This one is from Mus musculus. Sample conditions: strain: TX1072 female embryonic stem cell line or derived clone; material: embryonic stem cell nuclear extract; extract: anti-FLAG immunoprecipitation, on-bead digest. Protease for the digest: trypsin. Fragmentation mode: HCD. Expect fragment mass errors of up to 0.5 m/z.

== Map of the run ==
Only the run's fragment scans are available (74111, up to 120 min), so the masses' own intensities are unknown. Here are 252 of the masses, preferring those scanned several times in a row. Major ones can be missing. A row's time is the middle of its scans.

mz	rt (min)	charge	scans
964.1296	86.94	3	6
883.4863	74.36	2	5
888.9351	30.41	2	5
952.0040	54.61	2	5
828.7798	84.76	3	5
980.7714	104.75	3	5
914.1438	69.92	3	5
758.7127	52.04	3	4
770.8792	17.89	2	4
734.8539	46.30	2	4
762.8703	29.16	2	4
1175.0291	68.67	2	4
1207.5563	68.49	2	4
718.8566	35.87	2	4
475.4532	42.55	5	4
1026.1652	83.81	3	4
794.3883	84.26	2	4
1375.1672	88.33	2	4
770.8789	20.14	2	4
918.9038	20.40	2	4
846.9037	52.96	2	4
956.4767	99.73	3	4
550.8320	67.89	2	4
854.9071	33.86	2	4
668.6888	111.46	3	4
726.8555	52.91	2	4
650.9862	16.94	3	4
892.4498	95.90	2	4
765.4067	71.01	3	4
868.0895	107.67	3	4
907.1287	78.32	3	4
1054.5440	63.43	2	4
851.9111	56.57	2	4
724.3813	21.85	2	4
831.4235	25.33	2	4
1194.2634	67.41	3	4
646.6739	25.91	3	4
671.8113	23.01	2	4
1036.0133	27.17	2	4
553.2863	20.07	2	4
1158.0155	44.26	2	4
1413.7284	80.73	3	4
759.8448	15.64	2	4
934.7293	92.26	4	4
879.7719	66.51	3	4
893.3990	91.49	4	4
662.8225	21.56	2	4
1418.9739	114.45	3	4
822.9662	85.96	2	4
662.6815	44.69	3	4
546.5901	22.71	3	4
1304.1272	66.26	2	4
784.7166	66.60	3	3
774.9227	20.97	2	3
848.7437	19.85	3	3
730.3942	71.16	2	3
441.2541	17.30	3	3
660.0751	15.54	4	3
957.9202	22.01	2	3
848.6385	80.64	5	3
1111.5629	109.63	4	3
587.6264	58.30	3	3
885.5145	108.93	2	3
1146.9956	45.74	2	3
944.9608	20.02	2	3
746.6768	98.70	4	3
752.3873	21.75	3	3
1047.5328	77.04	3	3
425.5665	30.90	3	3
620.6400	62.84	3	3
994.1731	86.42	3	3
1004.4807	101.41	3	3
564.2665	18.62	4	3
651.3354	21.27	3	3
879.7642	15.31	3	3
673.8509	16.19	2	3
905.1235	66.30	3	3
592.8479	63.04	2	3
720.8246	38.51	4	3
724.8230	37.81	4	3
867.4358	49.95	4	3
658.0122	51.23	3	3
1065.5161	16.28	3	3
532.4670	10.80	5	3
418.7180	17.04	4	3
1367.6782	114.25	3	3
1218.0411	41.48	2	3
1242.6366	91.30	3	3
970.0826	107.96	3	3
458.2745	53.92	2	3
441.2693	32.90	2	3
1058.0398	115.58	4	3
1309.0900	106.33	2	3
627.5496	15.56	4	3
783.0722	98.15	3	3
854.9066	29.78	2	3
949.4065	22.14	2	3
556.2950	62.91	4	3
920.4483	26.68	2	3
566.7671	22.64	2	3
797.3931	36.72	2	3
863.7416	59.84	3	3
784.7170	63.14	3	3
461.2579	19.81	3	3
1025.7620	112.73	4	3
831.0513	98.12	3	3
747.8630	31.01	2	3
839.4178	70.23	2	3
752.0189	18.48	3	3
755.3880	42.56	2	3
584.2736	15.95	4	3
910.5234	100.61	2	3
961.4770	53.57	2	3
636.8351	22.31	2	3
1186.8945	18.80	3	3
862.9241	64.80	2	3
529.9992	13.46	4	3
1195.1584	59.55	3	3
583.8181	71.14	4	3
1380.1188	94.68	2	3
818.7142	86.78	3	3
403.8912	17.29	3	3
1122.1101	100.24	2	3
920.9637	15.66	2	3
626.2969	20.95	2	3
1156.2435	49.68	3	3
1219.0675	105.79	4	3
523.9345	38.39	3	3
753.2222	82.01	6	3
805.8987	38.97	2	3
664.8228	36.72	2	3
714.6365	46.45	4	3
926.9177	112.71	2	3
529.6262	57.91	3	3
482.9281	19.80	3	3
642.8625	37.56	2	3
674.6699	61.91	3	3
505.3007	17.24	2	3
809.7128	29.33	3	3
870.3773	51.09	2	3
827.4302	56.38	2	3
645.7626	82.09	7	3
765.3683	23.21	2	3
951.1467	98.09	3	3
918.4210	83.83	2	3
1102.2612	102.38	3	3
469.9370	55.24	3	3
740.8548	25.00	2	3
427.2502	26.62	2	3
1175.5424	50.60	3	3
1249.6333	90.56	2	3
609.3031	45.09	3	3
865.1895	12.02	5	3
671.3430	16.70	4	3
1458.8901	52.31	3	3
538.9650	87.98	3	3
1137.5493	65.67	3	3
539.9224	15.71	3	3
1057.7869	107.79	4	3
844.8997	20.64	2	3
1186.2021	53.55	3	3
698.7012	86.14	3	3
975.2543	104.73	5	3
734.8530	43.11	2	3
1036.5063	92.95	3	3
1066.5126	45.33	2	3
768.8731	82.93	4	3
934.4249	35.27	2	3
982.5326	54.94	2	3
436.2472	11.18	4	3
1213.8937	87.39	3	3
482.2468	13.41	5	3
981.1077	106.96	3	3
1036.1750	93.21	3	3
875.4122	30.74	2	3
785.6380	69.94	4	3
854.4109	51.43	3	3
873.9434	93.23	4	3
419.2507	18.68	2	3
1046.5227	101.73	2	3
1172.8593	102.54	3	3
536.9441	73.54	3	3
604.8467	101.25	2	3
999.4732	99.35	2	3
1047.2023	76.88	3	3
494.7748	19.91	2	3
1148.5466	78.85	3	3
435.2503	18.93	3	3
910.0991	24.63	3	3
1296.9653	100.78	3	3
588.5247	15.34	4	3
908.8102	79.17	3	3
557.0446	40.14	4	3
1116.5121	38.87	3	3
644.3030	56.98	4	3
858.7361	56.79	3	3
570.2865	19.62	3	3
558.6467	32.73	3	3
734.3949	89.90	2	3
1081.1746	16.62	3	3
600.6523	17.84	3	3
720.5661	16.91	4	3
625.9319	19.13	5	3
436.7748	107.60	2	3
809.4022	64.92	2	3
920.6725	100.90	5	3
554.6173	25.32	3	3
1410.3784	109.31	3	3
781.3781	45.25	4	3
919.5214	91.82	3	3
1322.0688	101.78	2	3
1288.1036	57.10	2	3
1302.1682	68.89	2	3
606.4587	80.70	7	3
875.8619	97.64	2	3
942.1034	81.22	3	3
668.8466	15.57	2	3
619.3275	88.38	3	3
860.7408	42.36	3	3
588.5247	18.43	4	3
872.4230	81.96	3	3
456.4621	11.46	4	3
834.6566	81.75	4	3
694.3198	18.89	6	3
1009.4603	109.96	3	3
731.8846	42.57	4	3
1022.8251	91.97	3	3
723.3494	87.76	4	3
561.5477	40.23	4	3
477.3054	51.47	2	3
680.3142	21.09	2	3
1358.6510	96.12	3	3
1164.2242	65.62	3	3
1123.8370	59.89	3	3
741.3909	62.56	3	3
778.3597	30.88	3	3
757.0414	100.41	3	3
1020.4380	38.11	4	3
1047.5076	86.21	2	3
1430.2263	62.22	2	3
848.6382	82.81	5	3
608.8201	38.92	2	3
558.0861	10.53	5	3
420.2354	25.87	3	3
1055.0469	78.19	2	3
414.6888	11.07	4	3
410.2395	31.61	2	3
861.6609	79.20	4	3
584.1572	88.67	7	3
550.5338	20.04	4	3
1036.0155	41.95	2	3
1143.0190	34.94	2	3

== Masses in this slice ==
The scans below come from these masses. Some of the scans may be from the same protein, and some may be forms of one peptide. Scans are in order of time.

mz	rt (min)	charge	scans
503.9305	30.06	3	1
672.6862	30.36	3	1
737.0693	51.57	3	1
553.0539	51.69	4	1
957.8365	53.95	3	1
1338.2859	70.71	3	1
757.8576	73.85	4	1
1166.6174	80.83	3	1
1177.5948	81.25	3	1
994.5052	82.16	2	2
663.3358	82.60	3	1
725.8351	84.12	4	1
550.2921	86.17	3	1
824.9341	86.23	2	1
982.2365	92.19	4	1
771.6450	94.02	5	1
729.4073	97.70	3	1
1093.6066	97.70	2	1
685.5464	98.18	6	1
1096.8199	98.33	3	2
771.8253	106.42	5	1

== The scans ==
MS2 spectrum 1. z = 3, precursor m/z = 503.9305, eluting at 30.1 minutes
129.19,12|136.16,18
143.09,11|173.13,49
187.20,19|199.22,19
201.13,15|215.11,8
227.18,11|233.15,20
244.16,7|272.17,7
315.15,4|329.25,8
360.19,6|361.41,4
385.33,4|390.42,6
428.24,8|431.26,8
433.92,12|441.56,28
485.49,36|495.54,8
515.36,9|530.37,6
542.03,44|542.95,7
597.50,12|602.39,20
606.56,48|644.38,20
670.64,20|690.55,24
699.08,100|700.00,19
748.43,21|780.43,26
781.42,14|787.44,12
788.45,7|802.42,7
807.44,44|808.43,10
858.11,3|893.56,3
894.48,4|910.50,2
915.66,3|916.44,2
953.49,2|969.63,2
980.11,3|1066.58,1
Fragment ions: 272.17 -> y2, 433.92 -> y7(2+), 969.63 -> y8, 485.49 -> y8(2+), 606.56 -> y10(2+), 670.64 -> y11(2+), 699.08 -> y12(2+), 644.38 -> b6, 597.50 -> y10-H2O(2+), 143.09 -> a2, 428.24 -> y3 or b4, 542.03 -> y9(2+) or b10(2+)
Peptide call: LGQELCGMLHRPR (99%)

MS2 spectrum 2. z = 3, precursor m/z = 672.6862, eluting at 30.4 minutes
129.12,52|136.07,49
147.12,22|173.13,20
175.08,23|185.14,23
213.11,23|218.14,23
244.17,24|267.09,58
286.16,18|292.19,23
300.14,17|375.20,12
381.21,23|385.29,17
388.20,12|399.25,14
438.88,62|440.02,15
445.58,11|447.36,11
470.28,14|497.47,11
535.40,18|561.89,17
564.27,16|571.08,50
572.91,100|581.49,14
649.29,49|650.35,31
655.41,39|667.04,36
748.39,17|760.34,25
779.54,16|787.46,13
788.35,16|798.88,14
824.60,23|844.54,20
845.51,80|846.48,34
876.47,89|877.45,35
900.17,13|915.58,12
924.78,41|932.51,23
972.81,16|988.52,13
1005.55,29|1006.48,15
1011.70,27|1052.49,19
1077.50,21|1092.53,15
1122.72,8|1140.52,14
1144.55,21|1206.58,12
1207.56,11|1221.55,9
Fragment ions: 175.08 -> y1, 375.20 -> y3, 650.35 -> y5, 779.54 -> y6, 876.47 -> y7, 438.88 -> y7(2+), 1005.55 -> y8, 760.34 -> y13(2+), 824.60 -> y14(2+), 924.78 -> y16(2+), 649.29 -> y17(3+), 1011.70 -> b10, 1140.52 -> b11, 571.08 -> b11(2+), 244.17 -> y2-H2O, 988.52 -> y8-NH3, 915.58 -> y16-H2O(2+), 1122.72 -> b11-H2O, 561.89 -> b11-H2O(2+), 381.21 -> b11(3+) or y6-H2O(2+), 497.47 -> b10-H2O(2+) or b5, 667.04 -> precursor-H2O(3+), 877.45 -> y7 M+1, 1006.48 -> y8 M+1
Peptide call: APSLKEAEGKEPEQFLSR (99%)

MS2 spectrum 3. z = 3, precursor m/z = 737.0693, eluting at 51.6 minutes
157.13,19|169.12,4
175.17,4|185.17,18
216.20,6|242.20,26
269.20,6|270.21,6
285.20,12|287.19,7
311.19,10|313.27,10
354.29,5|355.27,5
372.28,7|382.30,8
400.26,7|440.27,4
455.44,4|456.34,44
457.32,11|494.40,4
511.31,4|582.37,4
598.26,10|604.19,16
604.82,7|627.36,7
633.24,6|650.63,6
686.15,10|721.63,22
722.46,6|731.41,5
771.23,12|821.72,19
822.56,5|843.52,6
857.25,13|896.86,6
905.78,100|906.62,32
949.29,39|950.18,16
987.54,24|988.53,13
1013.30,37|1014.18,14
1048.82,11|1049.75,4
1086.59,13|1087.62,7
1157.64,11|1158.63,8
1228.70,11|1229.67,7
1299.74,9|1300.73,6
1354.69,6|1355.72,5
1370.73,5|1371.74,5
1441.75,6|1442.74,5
Fragment ions: 175.17 -> y1, 456.34 -> y4, 843.52 -> y8, 987.54 -> y10, 494.40 -> y10(2+), 1086.59 -> y11, 1157.64 -> y12, 1228.70 -> y13, 1299.74 -> y14, 650.63 -> y14(2+), 1370.73 -> y15, 686.15 -> y15(2+), 1441.75 -> y16, 721.63 -> y16(2+), 771.23 -> y17(2+), 821.72 -> y18(2+), 857.25 -> y19(2+), 905.78 -> y20(2+), 604.19 -> y20(3+), 949.29 -> y21(2+), 1013.30 -> y23(2+), 1048.82 -> y24(2+), 185.17 -> b2, 242.20 -> b3, 313.27 -> b4, 400.26 -> b5, 382.30 -> b5-H2O, 285.20 -> a4, 372.28 -> a5, 157.13 -> a2 or y1-H2O, 457.32 -> y4 M+1, 988.53 -> y10 M+1, 1087.62 -> y11 M+1, 1158.63 -> y12 M+1, 1229.67 -> y13 M+1, 1300.73 -> y14 M+1, 1371.74 -> y15 M+1, 1442.74 -> y16 M+1
Peptide call: LAGASPATVAAAAAVGSGSKDPLAR (99%)

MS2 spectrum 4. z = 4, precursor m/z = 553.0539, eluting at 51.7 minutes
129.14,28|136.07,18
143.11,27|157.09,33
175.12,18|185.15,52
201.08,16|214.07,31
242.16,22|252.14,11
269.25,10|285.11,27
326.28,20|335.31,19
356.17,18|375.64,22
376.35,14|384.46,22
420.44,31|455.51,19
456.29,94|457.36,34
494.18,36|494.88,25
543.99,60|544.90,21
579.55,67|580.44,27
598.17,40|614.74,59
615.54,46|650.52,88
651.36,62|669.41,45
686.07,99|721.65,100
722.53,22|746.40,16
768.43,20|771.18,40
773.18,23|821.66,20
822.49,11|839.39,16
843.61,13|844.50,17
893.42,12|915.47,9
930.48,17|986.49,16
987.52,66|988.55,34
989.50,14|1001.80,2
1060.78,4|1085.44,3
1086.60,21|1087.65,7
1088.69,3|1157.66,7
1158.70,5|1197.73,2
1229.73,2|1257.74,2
Same neutral mass as scan 3, at another charge and at about the same time. Shared peaks include scan 3's y10(2+), y11, y12, y14(2+), y15(2+), y16(2+), y17(2+) and y18(2+).
Fragment ions: 175.12 -> y1, 456.29 -> y4, 843.61 -> y8, 930.48 -> y9, 987.52 -> y10, 494.18 -> y10(2+), 1086.60 -> y11, 543.99 -> y11(2+), 1157.66 -> y12, 579.55 -> y12(2+), 614.74 -> y13(2+), 650.52 -> y14(2+), 686.07 -> y15(2+), 721.65 -> y16(2+), 771.18 -> y17(2+), 821.66 -> y18(2+), 185.15 -> b2, 242.16 -> b3, 669.41 -> b8, 335.31 -> b8(2+), 768.43 -> b9, 839.39 -> b10, 420.44 -> b10(2+), 214.07 -> a3, 157.09 -> a2 or y1-H2O, 285.11 -> a4 or b7(2+), 457.36 -> y4 M+1, 988.55 -> y10 M+1, 1087.65 -> y11 M+1, 1158.70 -> y12 M+1
Peptide call: LAGASPATVAAAAAVGSGSKDPLAR (99%)

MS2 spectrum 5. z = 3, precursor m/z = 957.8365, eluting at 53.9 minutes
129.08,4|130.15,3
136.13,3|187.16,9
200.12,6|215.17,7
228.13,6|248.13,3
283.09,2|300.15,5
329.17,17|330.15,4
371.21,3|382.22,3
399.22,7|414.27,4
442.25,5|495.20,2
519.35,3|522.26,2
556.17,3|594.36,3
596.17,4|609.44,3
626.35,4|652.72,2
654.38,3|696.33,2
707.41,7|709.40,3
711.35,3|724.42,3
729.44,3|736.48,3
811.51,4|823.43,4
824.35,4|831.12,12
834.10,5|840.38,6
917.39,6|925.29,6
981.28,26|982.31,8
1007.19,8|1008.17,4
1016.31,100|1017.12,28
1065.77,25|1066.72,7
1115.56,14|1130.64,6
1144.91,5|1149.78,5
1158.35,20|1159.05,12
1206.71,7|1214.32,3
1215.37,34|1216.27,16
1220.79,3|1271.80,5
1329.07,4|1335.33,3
Fragment ions: 248.13 -> y2, 519.35 -> y5, 709.40 -> y13(2+), 831.12 -> y16(2+), 1016.31 -> y20(2+), 1065.77 -> y21(2+), 1158.35 -> y23(2+), 1215.37 -> y24(2+), 1271.80 -> y25(2+), 215.17 -> b2, 329.17 -> b3, 442.25 -> b4, 556.17 -> b5, 840.38 -> b8, 129.08 -> y1-H2O, 729.44 -> y7-H2O, 1115.56 -> y10-H2O, 1007.19 -> y20-H2O(2+), 724.42 -> b7-NH3, 823.43 -> b8-NH3, 187.16 -> a2
Peptide call: TLNINGQVPTGDGSVNGIRTEEVATVTK isolated at M+1 (90%)

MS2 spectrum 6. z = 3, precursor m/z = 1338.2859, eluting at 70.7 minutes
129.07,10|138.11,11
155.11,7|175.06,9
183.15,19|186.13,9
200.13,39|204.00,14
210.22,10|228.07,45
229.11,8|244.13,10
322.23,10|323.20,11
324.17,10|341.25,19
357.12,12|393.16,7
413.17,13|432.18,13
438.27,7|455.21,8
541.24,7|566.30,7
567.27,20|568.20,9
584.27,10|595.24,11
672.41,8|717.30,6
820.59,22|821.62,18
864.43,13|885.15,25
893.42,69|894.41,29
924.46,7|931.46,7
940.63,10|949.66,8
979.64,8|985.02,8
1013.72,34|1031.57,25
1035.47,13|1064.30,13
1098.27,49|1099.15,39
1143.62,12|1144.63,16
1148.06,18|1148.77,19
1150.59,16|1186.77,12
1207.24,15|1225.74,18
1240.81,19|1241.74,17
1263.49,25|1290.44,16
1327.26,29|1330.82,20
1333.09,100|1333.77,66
Fragment ions: 175.06 -> y1, 413.17 -> y3, 541.24 -> y4, 672.41 -> y5, 1035.47 -> y8, 1150.59 -> y9, 885.15 -> y14(2+), 1098.27 -> y19(2+), 1240.81 -> y21(2+), 228.07 -> b2, 341.25 -> b3, 455.21 -> b4, 584.27 -> b5, 210.22 -> b2-H2O, 323.20 -> b3-H2O, 438.27 -> b4-NH3, 566.30 -> b5-H2O, 567.27 -> b5-NH3, 979.64 -> b9-NH3, 200.13 -> a2, 568.20 -> b5-NH3 M+1
Peptide call: QVINEGEEPENFFWVGIGAQKPYDDDAEYMKHTR (90%)

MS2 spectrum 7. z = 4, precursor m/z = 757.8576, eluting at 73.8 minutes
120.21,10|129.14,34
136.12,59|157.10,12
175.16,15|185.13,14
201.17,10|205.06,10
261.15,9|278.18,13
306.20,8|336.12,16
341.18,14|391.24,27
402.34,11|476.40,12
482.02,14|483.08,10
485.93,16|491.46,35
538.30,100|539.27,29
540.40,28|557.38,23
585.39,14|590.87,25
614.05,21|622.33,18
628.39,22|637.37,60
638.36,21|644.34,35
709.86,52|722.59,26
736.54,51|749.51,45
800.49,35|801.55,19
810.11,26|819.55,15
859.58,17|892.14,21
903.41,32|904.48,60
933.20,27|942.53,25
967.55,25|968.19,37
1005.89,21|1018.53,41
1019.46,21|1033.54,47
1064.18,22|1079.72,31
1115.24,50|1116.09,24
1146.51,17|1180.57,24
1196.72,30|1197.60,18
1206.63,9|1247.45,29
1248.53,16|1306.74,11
Fragment ions: 175.16 -> y1, 278.18 -> y2, 391.24 -> y3, 538.30 -> y4, 637.37 -> y5, 800.49 -> y6, 903.41 -> y7, 1018.53 -> y8, 1146.51 -> y9, 1247.45 -> y10, 967.55 -> y23(3+), 736.54 -> b12(2+), 491.46 -> b12(3+), 810.11 -> b13(2+), 1115.24 -> b18(2+), 1196.72 -> b19(2+), 157.10 -> y1-H2O, 261.15 -> y2-NH3, 933.20 -> b15-H2O(2+), 1306.74 -> a11, 628.39 -> b5-H2O or b15(3+), 120.21 -> imm(F), 136.12 -> imm(Y), 539.27 -> y4 M+1, 638.36 -> y5 M+1, 801.55 -> y6 M+1, 1019.46 -> y8 M+1
Peptide call: KFTRLPEEEFGHFYTQDCYVFLCR (99%)

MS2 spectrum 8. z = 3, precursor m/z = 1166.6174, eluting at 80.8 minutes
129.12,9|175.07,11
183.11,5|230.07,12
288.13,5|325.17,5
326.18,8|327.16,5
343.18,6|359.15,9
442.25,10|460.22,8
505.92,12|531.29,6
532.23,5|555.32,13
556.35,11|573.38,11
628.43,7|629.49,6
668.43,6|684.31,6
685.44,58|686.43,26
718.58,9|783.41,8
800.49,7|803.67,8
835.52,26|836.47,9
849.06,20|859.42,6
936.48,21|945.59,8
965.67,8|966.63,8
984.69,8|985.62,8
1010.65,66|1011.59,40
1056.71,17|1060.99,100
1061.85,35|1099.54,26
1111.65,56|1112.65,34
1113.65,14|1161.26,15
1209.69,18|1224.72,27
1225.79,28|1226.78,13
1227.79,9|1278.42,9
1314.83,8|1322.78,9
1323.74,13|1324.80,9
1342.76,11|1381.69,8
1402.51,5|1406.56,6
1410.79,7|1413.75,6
Fragment ions: 175.07 -> y1, 288.13 -> y2, 685.44 -> y6, 343.18 -> y6(2+), 800.49 -> y7, 1010.65 -> y9, 505.92 -> y9(2+), 1111.65 -> y10, 1224.72 -> y11, 1323.74 -> y12, 1410.79 -> y13, 1342.76 -> y25(2+), 230.07 -> b2, 359.15 -> b3, 460.22 -> b4, 573.38 -> b5, 1381.69 -> b12, 965.67 -> b17(2+), 783.41 -> y7-NH3, 442.25 -> b4-H2O, 555.32 -> b5-H2O, 1011.59 -> y9 M+1, 1112.65 -> y10 M+1, 1324.80 -> y12 M+1
Peptide call: TQETILQQRPSVFQGTN(+0.98)GTSVITPLDPTAQLR (40%); else TQETILQQRPSVFQGTNGTSVITPLDPTAQLR isolated at M+1 (35%); else TQETILQQ(+0.98)RPSVFQGTNGTSVITPLDPTAQLR (10%); else TQETILQQR(+0.98)PSVFQGTNGTSVITPLDPTAQLR (5%)

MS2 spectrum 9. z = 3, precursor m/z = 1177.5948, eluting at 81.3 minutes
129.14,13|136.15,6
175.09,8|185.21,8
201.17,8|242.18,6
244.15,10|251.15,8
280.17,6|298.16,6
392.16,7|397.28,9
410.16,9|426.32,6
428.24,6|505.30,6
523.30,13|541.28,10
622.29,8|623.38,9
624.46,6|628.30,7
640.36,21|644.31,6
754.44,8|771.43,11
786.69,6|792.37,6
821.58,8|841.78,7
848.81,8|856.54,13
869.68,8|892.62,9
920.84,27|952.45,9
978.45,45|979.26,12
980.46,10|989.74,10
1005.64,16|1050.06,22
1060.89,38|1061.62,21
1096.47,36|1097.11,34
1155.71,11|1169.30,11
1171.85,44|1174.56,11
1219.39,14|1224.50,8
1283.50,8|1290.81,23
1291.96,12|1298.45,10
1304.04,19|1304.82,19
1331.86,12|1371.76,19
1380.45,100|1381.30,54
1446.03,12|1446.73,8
Fragment ions: 175.09 -> y1, 1005.64 -> y8, 848.81 -> y13(2+), 1219.39 -> y20(2+), 1283.50 -> y21(2+), 1331.86 -> y22(2+), 1446.03 -> y24(2+), 1096.47 -> y28(3+), 244.15 -> b2, 428.24 -> b4, 541.28 -> b5, 640.36 -> b6, 410.16 -> b4-H2O, 523.30 -> b5-H2O, 622.29 -> b6-H2O, 623.38 -> b6-NH3, 771.43 -> y6 or b7, 920.84 -> y23(3+) or b24(3+), 1380.45 -> y23(2+) or b24(2+), 136.15 -> imm(Y)
Peptide call: ENPSLVMPPKPADRTAEWYNIDFSLQNQLR isolated at M+1 (85%)

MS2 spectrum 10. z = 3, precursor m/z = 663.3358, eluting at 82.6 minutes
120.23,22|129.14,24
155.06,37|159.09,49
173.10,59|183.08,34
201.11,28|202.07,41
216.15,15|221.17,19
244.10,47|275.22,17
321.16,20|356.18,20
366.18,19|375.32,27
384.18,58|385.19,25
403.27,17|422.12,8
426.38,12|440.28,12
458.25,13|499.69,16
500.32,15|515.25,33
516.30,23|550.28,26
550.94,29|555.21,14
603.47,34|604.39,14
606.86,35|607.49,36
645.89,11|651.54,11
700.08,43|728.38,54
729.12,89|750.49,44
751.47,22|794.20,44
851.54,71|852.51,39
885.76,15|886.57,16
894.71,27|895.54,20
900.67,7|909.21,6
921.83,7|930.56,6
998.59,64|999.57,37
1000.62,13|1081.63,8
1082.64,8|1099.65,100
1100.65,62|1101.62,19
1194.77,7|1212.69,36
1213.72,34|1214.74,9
Fragment ions: 275.22 -> y2, 403.27 -> y3, 603.47 -> y5, 750.49 -> y6, 851.54 -> y7, 426.38 -> y7(2+), 998.59 -> y8, 499.69 -> y8(2+), 1099.65 -> y9, 550.28 -> y9(2+), 1212.69 -> y10, 606.86 -> y10(2+), 700.08 -> y11(2+), 728.38 -> y12(2+), 794.20 -> y13(2+), 894.71 -> y15(2+), 201.11 -> b2, 129.14 -> y1-H2O, 1081.63 -> y9-H2O, 1082.64 -> y9-NH3, 1194.77 -> y10-H2O, 183.08 -> b2-H2O, 384.18 -> b4-H2O, 515.25 -> b5-H2O, 173.10 -> a2, 120.23 -> imm(F), 159.09 -> imm(W), 604.39 -> y5 M+1, 751.47 -> y6 M+1, 852.51 -> y7 M+1, 999.57 -> y8 M+1, 1100.65 -> y9 M+1, 1213.72 -> y10 M+1
Peptide call: EASNMGWLTFTFSLQKK (99%)

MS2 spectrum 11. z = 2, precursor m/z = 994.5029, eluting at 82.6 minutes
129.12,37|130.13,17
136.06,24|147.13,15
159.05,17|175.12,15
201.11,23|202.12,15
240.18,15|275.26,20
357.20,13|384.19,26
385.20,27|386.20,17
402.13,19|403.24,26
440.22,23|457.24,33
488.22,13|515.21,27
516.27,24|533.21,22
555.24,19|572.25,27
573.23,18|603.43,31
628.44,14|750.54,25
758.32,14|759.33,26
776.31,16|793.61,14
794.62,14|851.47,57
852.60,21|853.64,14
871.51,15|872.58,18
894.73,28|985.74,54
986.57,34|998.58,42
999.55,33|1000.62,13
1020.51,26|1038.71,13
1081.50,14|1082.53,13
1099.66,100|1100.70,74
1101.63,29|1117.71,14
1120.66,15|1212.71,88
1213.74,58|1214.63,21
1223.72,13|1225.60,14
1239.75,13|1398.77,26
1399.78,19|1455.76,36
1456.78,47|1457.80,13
The same neutral mass as scan 10, in a different charge state and at about the same time. Shared peaks include scan 10's y3, y5, y6, y7, y8, y9, y10 and y15(2+).
Fragment ions: 147.13 -> y1, 275.26 -> y2, 403.24 -> y3, 603.43 -> y5, 750.54 -> y6, 851.47 -> y7, 998.58 -> y8, 1099.66 -> y9, 1212.71 -> y10, 1398.77 -> y11, 1455.76 -> y12, 894.73 -> y15(2+), 201.11 -> b2, 402.13 -> b4, 533.21 -> b5, 776.31 -> b7, 129.12 -> y1-H2O, 384.19 -> b4-H2O, 515.21 -> b5-H2O, 572.25 -> b6-H2O, 758.32 -> b7-H2O, 759.33 -> b7-NH3, 385.20 -> b4-NH3 or y3-H2O, 985.74 -> precursor-H2O(2+), 159.05 -> imm(W), 852.60 -> y7 M+1, 999.55 -> y8 M+1, 1100.70 -> y9 M+1, 1213.74 -> y10 M+1, 1399.78 -> y11 M+1
Peptide call: EASNMGWLTFTFSLQKK (99%)

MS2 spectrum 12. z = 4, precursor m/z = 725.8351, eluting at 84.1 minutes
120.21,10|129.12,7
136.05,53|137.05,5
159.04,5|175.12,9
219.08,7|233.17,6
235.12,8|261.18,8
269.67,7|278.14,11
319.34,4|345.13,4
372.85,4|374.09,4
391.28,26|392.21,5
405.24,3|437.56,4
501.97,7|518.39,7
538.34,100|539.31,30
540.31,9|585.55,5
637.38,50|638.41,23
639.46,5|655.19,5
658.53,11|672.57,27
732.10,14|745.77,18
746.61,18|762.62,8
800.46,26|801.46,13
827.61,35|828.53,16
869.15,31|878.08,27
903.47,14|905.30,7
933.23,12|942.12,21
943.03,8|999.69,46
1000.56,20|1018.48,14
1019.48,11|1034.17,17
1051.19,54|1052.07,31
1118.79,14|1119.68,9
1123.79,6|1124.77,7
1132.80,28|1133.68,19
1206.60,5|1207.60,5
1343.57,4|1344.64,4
Against scan 7, the neutral mass is about 128.09 Da lighter. Shared peaks include scan 7's y1, y2, y3, y4, y5, y6, y7 and y8. Shifted by that mass, divided by the ion's charge: scan 7's b12(2+) to 672.57 (b11(2+) here), b13(2+) to 745.77 (b12(2+) here), b18(2+) to 1051.19 (b17(2+) here), b19(2+) to 1132.80 (b18(2+) here).
Fragment ions: 175.12 -> y1, 278.14 -> y2, 391.28 -> y3, 538.34 -> y4, 269.67 -> y4(2+), 637.38 -> y5, 319.34 -> y5(2+), 800.46 -> y6, 903.47 -> y7, 1018.48 -> y8, 405.24 -> b3, 518.39 -> b4, 372.85 -> b6(2+), 501.97 -> b8(2+), 1206.60 -> b10, 1343.57 -> b11, 672.57 -> b11(2+), 745.77 -> b12(2+), 827.61 -> b13(2+), 878.08 -> b14(2+), 942.12 -> b15(2+), 999.69 -> b16(2+), 1051.19 -> b17(2+), 1132.80 -> b18(2+), 261.18 -> y2-NH3, 933.23 -> b15-H2O(2+), 120.21 -> imm(F), 136.05 -> imm(Y), 392.21 -> y3 M+1, 539.31 -> y4 M+1, 638.41 -> y5 M+1, 801.46 -> y6 M+1, 1019.48 -> y8 M+1
Peptide call: FTRLPEEEFGHFYTQDCYVFLCR (99%)

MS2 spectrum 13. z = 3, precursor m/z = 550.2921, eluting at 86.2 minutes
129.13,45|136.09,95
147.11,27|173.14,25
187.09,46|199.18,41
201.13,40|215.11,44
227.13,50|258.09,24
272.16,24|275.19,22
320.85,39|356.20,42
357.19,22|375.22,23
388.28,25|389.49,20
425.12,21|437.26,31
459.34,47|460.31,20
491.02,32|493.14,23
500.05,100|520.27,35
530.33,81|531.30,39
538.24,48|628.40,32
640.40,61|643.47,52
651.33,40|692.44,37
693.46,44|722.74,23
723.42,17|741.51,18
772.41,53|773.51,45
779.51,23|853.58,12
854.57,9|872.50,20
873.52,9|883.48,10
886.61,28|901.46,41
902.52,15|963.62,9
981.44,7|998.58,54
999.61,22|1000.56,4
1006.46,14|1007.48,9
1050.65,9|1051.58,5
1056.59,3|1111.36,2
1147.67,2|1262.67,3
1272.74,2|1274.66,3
Fragment ions: 147.11 -> y1, 275.19 -> y2, 388.28 -> y3, 459.34 -> y4, 530.33 -> y5, 643.47 -> y6, 772.41 -> y7, 901.46 -> y8, 998.58 -> y9, 500.05 -> y9(2+), 1274.66 -> y11, 272.16 -> b3, 375.22 -> b4, 538.24 -> b5, 651.33 -> b6, 1006.46 -> b9, 129.13 -> y1-H2O, 258.09 -> y2-NH3, 883.48 -> y8-H2O, 981.44 -> y9-NH3, 520.27 -> b5-H2O, 136.09 -> imm(Y), 460.31 -> y4 M+1, 902.52 -> y8 M+1, 999.61 -> y9 M+1, 1007.48 -> b9 M+1
Peptide call: TGLCYLPEELAALQK (99%)

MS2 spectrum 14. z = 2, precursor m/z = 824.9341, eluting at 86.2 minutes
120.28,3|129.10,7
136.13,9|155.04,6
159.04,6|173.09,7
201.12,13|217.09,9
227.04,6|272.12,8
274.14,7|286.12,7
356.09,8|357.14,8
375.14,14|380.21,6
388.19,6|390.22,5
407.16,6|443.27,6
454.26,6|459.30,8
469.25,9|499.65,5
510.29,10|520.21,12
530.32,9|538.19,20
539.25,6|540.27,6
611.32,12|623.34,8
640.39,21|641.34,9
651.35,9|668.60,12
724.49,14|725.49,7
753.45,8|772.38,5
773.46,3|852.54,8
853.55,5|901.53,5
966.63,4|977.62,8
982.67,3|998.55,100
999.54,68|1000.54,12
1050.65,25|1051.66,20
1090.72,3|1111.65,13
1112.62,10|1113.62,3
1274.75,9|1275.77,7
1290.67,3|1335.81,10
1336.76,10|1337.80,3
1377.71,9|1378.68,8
Same neutral mass as scan 13, in a different charge state and at about the same time. The peaks in common include scan 13's b6, y3, y4, y5, y7, y8, y9 and y11.
Fragment ions: 388.19 -> y3, 459.30 -> y4, 530.32 -> y5, 772.38 -> y7, 901.53 -> y8, 998.55 -> y9, 1111.65 -> y10, 1274.75 -> y11, 1377.71 -> y12, 159.04 -> b2, 272.12 -> b3, 375.14 -> b4, 538.19 -> b5, 651.35 -> b6, 129.10 -> y1-H2O, 357.14 -> b4-H2O, 520.21 -> b5-H2O, 510.29 -> a5, 623.34 -> a6, 136.13 -> imm(Y), 539.25 -> b5 M+1, 999.54 -> y9 M+1, 1112.62 -> y10 M+1, 1275.77 -> y11 M+1, 1378.68 -> y12 M+1
Peptide call: TGLCYLPEELAALQK (99%)

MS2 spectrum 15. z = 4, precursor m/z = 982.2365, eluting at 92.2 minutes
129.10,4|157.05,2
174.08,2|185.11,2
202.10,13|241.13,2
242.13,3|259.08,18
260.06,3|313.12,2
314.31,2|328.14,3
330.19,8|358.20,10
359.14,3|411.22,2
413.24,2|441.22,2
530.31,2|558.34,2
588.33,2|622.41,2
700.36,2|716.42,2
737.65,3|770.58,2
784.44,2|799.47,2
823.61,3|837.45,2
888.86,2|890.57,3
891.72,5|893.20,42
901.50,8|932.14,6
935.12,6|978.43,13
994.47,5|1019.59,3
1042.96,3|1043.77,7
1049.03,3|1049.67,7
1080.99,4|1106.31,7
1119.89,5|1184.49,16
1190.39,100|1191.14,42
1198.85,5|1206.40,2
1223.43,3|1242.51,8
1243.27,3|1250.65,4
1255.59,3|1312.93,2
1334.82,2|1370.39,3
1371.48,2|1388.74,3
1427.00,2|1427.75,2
Fragment ions: 530.31 -> y9(2+), 823.61 -> y14(2+), 1049.67 -> y18(2+), 1106.31 -> y19(2+), 1255.59 -> y22(2+), 202.10 -> b2, 259.08 -> b3, 358.20 -> b4, 129.10 -> y1-H2O, 1184.49 -> y31-H2O(3+), 185.11 -> b2-NH3, 242.13 -> b3-NH3, 1190.39 -> y31(3+) or y21-H2O(2+), 359.14 -> b4 M+1
Peptide call: NSGVPDDIFKLDDLSVLDLSHN(+0.98)QLTECPRELENAK (40%); else NSGVPDDIFKLDDLSVLDLSHNQ(+0.98)LTECPRELENAK (30%); else NSGVPDDIFKLDDLSVLDLSHNQLTECPRELENAK isolated at M+1 (10%); else NSGVPDDIFKLDDLSVLDLSHNQLTECPRELEN(+0.98)AK (10%)

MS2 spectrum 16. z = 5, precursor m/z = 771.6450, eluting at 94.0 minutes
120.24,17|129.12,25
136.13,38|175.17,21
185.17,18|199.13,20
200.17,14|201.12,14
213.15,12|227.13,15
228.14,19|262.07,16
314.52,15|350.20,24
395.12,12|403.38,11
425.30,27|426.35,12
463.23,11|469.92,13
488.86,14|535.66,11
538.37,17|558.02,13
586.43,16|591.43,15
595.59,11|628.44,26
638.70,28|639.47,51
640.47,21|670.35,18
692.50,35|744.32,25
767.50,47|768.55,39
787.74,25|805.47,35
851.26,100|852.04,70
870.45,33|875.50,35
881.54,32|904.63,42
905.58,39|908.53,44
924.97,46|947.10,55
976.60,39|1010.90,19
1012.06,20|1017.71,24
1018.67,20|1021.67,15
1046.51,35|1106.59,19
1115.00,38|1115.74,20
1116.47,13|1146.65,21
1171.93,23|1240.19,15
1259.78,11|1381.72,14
Fragment ions: 175.17 -> y1, 425.30 -> y3, 538.37 -> y4, 639.47 -> y5, 767.50 -> y6, 1381.72 -> y12, 1010.90 -> y17(2+), 1046.51 -> y18(2+), 1115.00 -> y19(2+), 851.26 -> y22(3+), 350.20 -> b3, 463.23 -> b4, 591.43 -> b5, 692.50 -> b6, 805.47 -> b7, 403.38 -> b7(2+), 904.63 -> b8, 1017.71 -> b9, 1116.47 -> b20(2+), 924.97 -> b25(3+), 185.17 -> a2, 213.15 -> b2 or y3(2+), 908.53 -> y24(3+) or b17-H2O(2+), 640.47 -> y5 M+1
Peptide call: LVHLQTLVLNGNPLLHAQLRQLPAMMALQTLHLR isolated at M+1 (55%); else LVHLQTLVLNGNPLLHAQLRQ(+0.98)LPAMMALQTLHLR (20%); else LVHLQTLVLNGNPLLHAQLRQLPAMMALQ(+0.98)TLHLR (10%); else LVHLQTLVLN(+0.98)GNPLLHAQLRQLPAMMALQTLHLR (10%)

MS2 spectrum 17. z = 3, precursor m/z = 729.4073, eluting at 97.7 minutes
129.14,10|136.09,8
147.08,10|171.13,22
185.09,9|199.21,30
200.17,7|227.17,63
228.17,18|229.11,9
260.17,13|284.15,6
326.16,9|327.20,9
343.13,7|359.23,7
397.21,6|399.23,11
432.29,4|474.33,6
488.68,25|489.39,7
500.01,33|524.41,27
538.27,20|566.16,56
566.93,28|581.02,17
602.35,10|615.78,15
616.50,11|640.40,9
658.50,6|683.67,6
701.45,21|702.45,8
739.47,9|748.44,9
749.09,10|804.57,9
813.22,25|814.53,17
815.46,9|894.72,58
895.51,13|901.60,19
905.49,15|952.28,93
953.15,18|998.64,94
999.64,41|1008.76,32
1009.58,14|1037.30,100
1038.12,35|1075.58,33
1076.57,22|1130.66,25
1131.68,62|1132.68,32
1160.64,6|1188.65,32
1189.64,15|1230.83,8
Fragment ions: 147.08 -> y1, 260.17 -> y2, 359.23 -> y3, 602.35 -> y5, 701.45 -> y6, 814.53 -> y7, 901.60 -> y8, 998.64 -> y9, 500.01 -> y9(2+), 748.44 -> y13(2+), 813.22 -> y14(2+), 894.72 -> y15(2+), 952.28 -> y16(2+), 1008.76 -> y17(2+), 1037.30 -> y18(2+), 171.13 -> b2, 284.15 -> b3, 399.23 -> b4, 488.68 -> b8(2+), 1075.58 -> b9, 538.27 -> b9(2+), 1188.65 -> b10, 129.14 -> y1-H2O, 739.47 -> y13-H2O(2+), 905.49 -> b16-H2O(2+), 1160.64 -> a10, 136.09 -> imm(Y), 702.45 -> y6 M+1, 815.46 -> y7 M+1, 999.64 -> y9 M+1, 1076.57 -> b9 M+1, 1189.64 -> b10 M+1
Peptide call: LGLDYEERVLPSIVNEVLK (99%)

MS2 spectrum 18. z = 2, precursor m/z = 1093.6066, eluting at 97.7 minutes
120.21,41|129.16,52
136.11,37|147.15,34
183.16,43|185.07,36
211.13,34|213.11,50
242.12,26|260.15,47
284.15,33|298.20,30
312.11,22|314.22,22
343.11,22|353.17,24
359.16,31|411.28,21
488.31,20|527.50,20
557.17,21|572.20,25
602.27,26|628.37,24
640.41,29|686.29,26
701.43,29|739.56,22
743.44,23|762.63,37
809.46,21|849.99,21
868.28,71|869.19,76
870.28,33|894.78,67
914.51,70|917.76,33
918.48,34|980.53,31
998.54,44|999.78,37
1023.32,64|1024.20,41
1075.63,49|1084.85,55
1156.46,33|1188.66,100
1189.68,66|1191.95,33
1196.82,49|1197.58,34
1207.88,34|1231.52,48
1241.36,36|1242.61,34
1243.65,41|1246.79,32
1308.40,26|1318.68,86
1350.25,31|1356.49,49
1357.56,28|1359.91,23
The same neutral mass as scan 17, in a different charge state and at about the same time. The peaks in common include scan 17's b10, y1, y2, y3, y5, y6, y9 and y15(2+).
Fragment ions: 147.15 -> y1, 260.15 -> y2, 359.16 -> y3, 488.31 -> y4, 602.27 -> y5, 701.43 -> y6, 998.54 -> y9, 894.78 -> y15(2+), 284.15 -> b3, 1075.63 -> b9, 1188.66 -> b10, 743.44 -> b13(2+), 849.99 -> b15(2+), 129.16 -> y1-H2O, 242.12 -> y2-H2O, 739.56 -> y13-H2O(2+), 1084.85 -> precursor-H2O(2+), 136.11 -> imm(Y), 1189.68 -> b10 M+1
Peptide call: LGLDYEERVLPSIVNEVLK (99%)

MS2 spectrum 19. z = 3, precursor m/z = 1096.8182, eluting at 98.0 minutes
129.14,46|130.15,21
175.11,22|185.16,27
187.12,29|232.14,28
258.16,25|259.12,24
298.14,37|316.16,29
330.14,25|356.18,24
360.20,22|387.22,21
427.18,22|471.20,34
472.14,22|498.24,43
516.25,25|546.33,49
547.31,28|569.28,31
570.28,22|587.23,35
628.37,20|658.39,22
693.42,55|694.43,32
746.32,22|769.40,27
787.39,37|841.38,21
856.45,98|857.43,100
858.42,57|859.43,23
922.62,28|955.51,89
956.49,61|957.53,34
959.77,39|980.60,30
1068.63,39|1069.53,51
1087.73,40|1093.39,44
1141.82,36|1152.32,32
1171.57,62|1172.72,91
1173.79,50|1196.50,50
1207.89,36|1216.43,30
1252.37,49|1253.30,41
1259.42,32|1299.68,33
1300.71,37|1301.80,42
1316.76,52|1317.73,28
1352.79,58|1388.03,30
Fragment ions: 175.11 -> y1, 232.14 -> y2, 360.20 -> y3, 546.33 -> y4, 693.42 -> y5, 856.45 -> y6, 955.51 -> y7, 1068.63 -> y8, 1171.57 -> y9, 1299.68 -> y10, 1216.43 -> y19(2+), 187.12 -> b2, 316.16 -> b3, 516.25 -> b5, 587.23 -> b6, 658.39 -> b7, 787.39 -> b8, 298.14 -> b3-H2O, 427.18 -> b4-H2O, 498.24 -> b5-H2O, 569.28 -> b6-H2O, 769.40 -> b8-H2O, 841.38 -> b9-NH3, 694.43 -> y5 M+1, 956.49 -> y7 M+1
Peptide call: EGEEAAAEAEEKQPEEDFQCIVYFWQGR (99%)

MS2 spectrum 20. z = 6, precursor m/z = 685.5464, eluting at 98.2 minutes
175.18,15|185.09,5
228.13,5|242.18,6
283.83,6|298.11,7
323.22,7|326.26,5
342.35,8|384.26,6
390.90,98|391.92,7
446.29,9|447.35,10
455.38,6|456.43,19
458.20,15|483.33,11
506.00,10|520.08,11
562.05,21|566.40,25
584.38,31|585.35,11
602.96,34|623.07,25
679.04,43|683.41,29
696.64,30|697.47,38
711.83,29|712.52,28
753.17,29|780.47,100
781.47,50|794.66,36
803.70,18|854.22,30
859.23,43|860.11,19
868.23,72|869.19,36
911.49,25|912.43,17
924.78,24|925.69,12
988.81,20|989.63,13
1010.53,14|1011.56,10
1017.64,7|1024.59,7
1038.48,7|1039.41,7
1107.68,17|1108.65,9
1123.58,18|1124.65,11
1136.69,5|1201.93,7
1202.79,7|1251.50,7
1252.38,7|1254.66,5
Fragment ions: 175.18 -> y1, 458.20 -> y4, 683.41 -> y6, 342.35 -> y6(2+), 780.47 -> y7, 390.90 -> y7(2+), 911.49 -> y8, 456.43 -> y8(2+), 1010.53 -> y9, 506.00 -> y9(2+), 1123.58 -> y10, 854.22 -> y15(2+), 1017.64 -> y18(2+), 679.04 -> y18(3+), 1252.38 -> y22(2+), 384.26 -> b3, 483.33 -> b4, 242.18 -> b4(2+), 584.38 -> b5, 697.47 -> b6, 794.66 -> b7, 1107.68 -> b10, 623.07 -> b11(2+), 696.64 -> b12(2+), 753.17 -> b13(2+), 803.70 -> b14(2+), 868.23 -> b15(2+), 924.78 -> b16(2+), 988.81 -> b17(2+), 1201.93 -> b21(2+), 566.40 -> b5-H2O, 455.38 -> a4, 711.83 -> y19(3+) or y13(2+), 585.35 -> b5 M+1, 781.47 -> y7 M+1, 912.43 -> y8 M+1, 1011.56 -> y9 M+1, 1108.65 -> b10 M+1, 1124.65 -> y10 M+1
Peptide call: NRLVTLPEAIHFLTEIQVLDVRENPSLVMPPKPADR (99%)

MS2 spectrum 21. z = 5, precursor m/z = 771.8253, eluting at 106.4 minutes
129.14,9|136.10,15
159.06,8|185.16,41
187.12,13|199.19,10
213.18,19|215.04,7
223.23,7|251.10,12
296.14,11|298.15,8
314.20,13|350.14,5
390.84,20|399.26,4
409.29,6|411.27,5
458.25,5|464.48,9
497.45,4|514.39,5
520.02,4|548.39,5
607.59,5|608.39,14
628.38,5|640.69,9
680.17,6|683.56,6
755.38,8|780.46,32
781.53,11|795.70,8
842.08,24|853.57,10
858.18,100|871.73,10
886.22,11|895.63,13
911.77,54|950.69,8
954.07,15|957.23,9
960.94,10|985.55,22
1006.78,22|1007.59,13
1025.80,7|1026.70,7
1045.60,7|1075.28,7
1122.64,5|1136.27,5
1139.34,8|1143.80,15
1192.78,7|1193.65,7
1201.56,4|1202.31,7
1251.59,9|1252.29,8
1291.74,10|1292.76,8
Fragment ions: 458.25 -> y4, 683.56 -> y6, 780.46 -> y7, 390.84 -> y7(2+), 464.48 -> y8(2+), 1026.70 -> y9, 1075.28 -> y19(2+), 1139.34 -> y20(2+), 1006.78 -> y26(3+), 213.18 -> b2, 314.20 -> b3, 853.57 -> b15(2+), 1122.64 -> y10-NH3, 296.14 -> b3-H2O, 409.29 -> b4-H2O, 950.69 -> b17-H2O(2+), 185.16 -> a2, 911.77 -> y16(2+) or y24(3+), 781.53 -> y7 M+1
Peptide call: LVTLPEAIHFLTEIQVLDVRENPSLVM(+15.99)PPKPADR isolated at M+1 (90%)

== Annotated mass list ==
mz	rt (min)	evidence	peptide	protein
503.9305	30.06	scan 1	LGQELCGMLHRPR	Flii
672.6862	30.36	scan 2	APSLKEAEGKEPEQFLSR	Iqcb1
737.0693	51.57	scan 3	LAGASPATVAAAAAVGSGSKDPLAR	Flii
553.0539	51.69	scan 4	LAGASPATVAAAAAVGSGSKDPLAR	Flii
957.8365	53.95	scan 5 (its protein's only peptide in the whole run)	TLNINGQVPTGDGSVNGIRTEEVATVTK isolated at M+1	Epb41 (rests on one peptide)
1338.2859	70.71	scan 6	QVINEGEEPENFFWVGIGAQKPYDDDAEYMKHTR	Flii
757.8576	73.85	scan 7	KFTRLPEEEFGHFYTQDCYVFLCR	Flii
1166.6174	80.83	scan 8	TQETILQQRPSVFQGTN(+0.98)GTSVITPLDPTAQLR (modification uncertain)	Ncor1
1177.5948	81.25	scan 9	ENPSLVMPPKPADRTAEWYNIDFSLQNQLR isolated at M+1	Flii
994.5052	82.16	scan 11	EASNMGWLTFTFSLQKK	Flii
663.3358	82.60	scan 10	EASNMGWLTFTFSLQKK	Flii
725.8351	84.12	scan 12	FTRLPEEEFGHFYTQDCYVFLCR	Flii
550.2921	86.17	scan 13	TGLCYLPEELAALQK	Flii
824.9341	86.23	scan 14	TGLCYLPEELAALQK	Flii
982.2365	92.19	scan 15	NSGVPDDIFKLDDLSVLDLSHN(+0.98)QLTECPRELENAK (modification uncertain)	Flii
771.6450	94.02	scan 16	LVHLQTLVLNGNPLLHAQLRQLPAMMALQTLHLR isolated at M+1 (uncertain)	Flii
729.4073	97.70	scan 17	LGLDYEERVLPSIVNEVLK	Phb2
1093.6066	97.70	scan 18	LGLDYEERVLPSIVNEVLK	Phb2
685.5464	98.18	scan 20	NRLVTLPEAIHFLTEIQVLDVRENPSLVMPPKPADR	Flii
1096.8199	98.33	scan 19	EGEEAAAEAEEKQPEEDFQCIVYFWQGR	Flii
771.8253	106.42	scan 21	LVTLPEAIHFLTEIQVLDVRENPSLVM(+15.99)PPKPADR isolated at M+1	Flii

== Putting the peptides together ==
- Scans 1, 3, 4, 6, 7, 9, 10, 11, 12, 13, 14, 15, 16, 19, 20 and 21: 13 peptides of Protein flightless-1 homolog (Flii, Q9JJ28). These scans cover residues 43-57, 93-127, 173-206, 350-426, 803-815, 916-939, 965-1009 and 1134-1167 of its 1271 residues.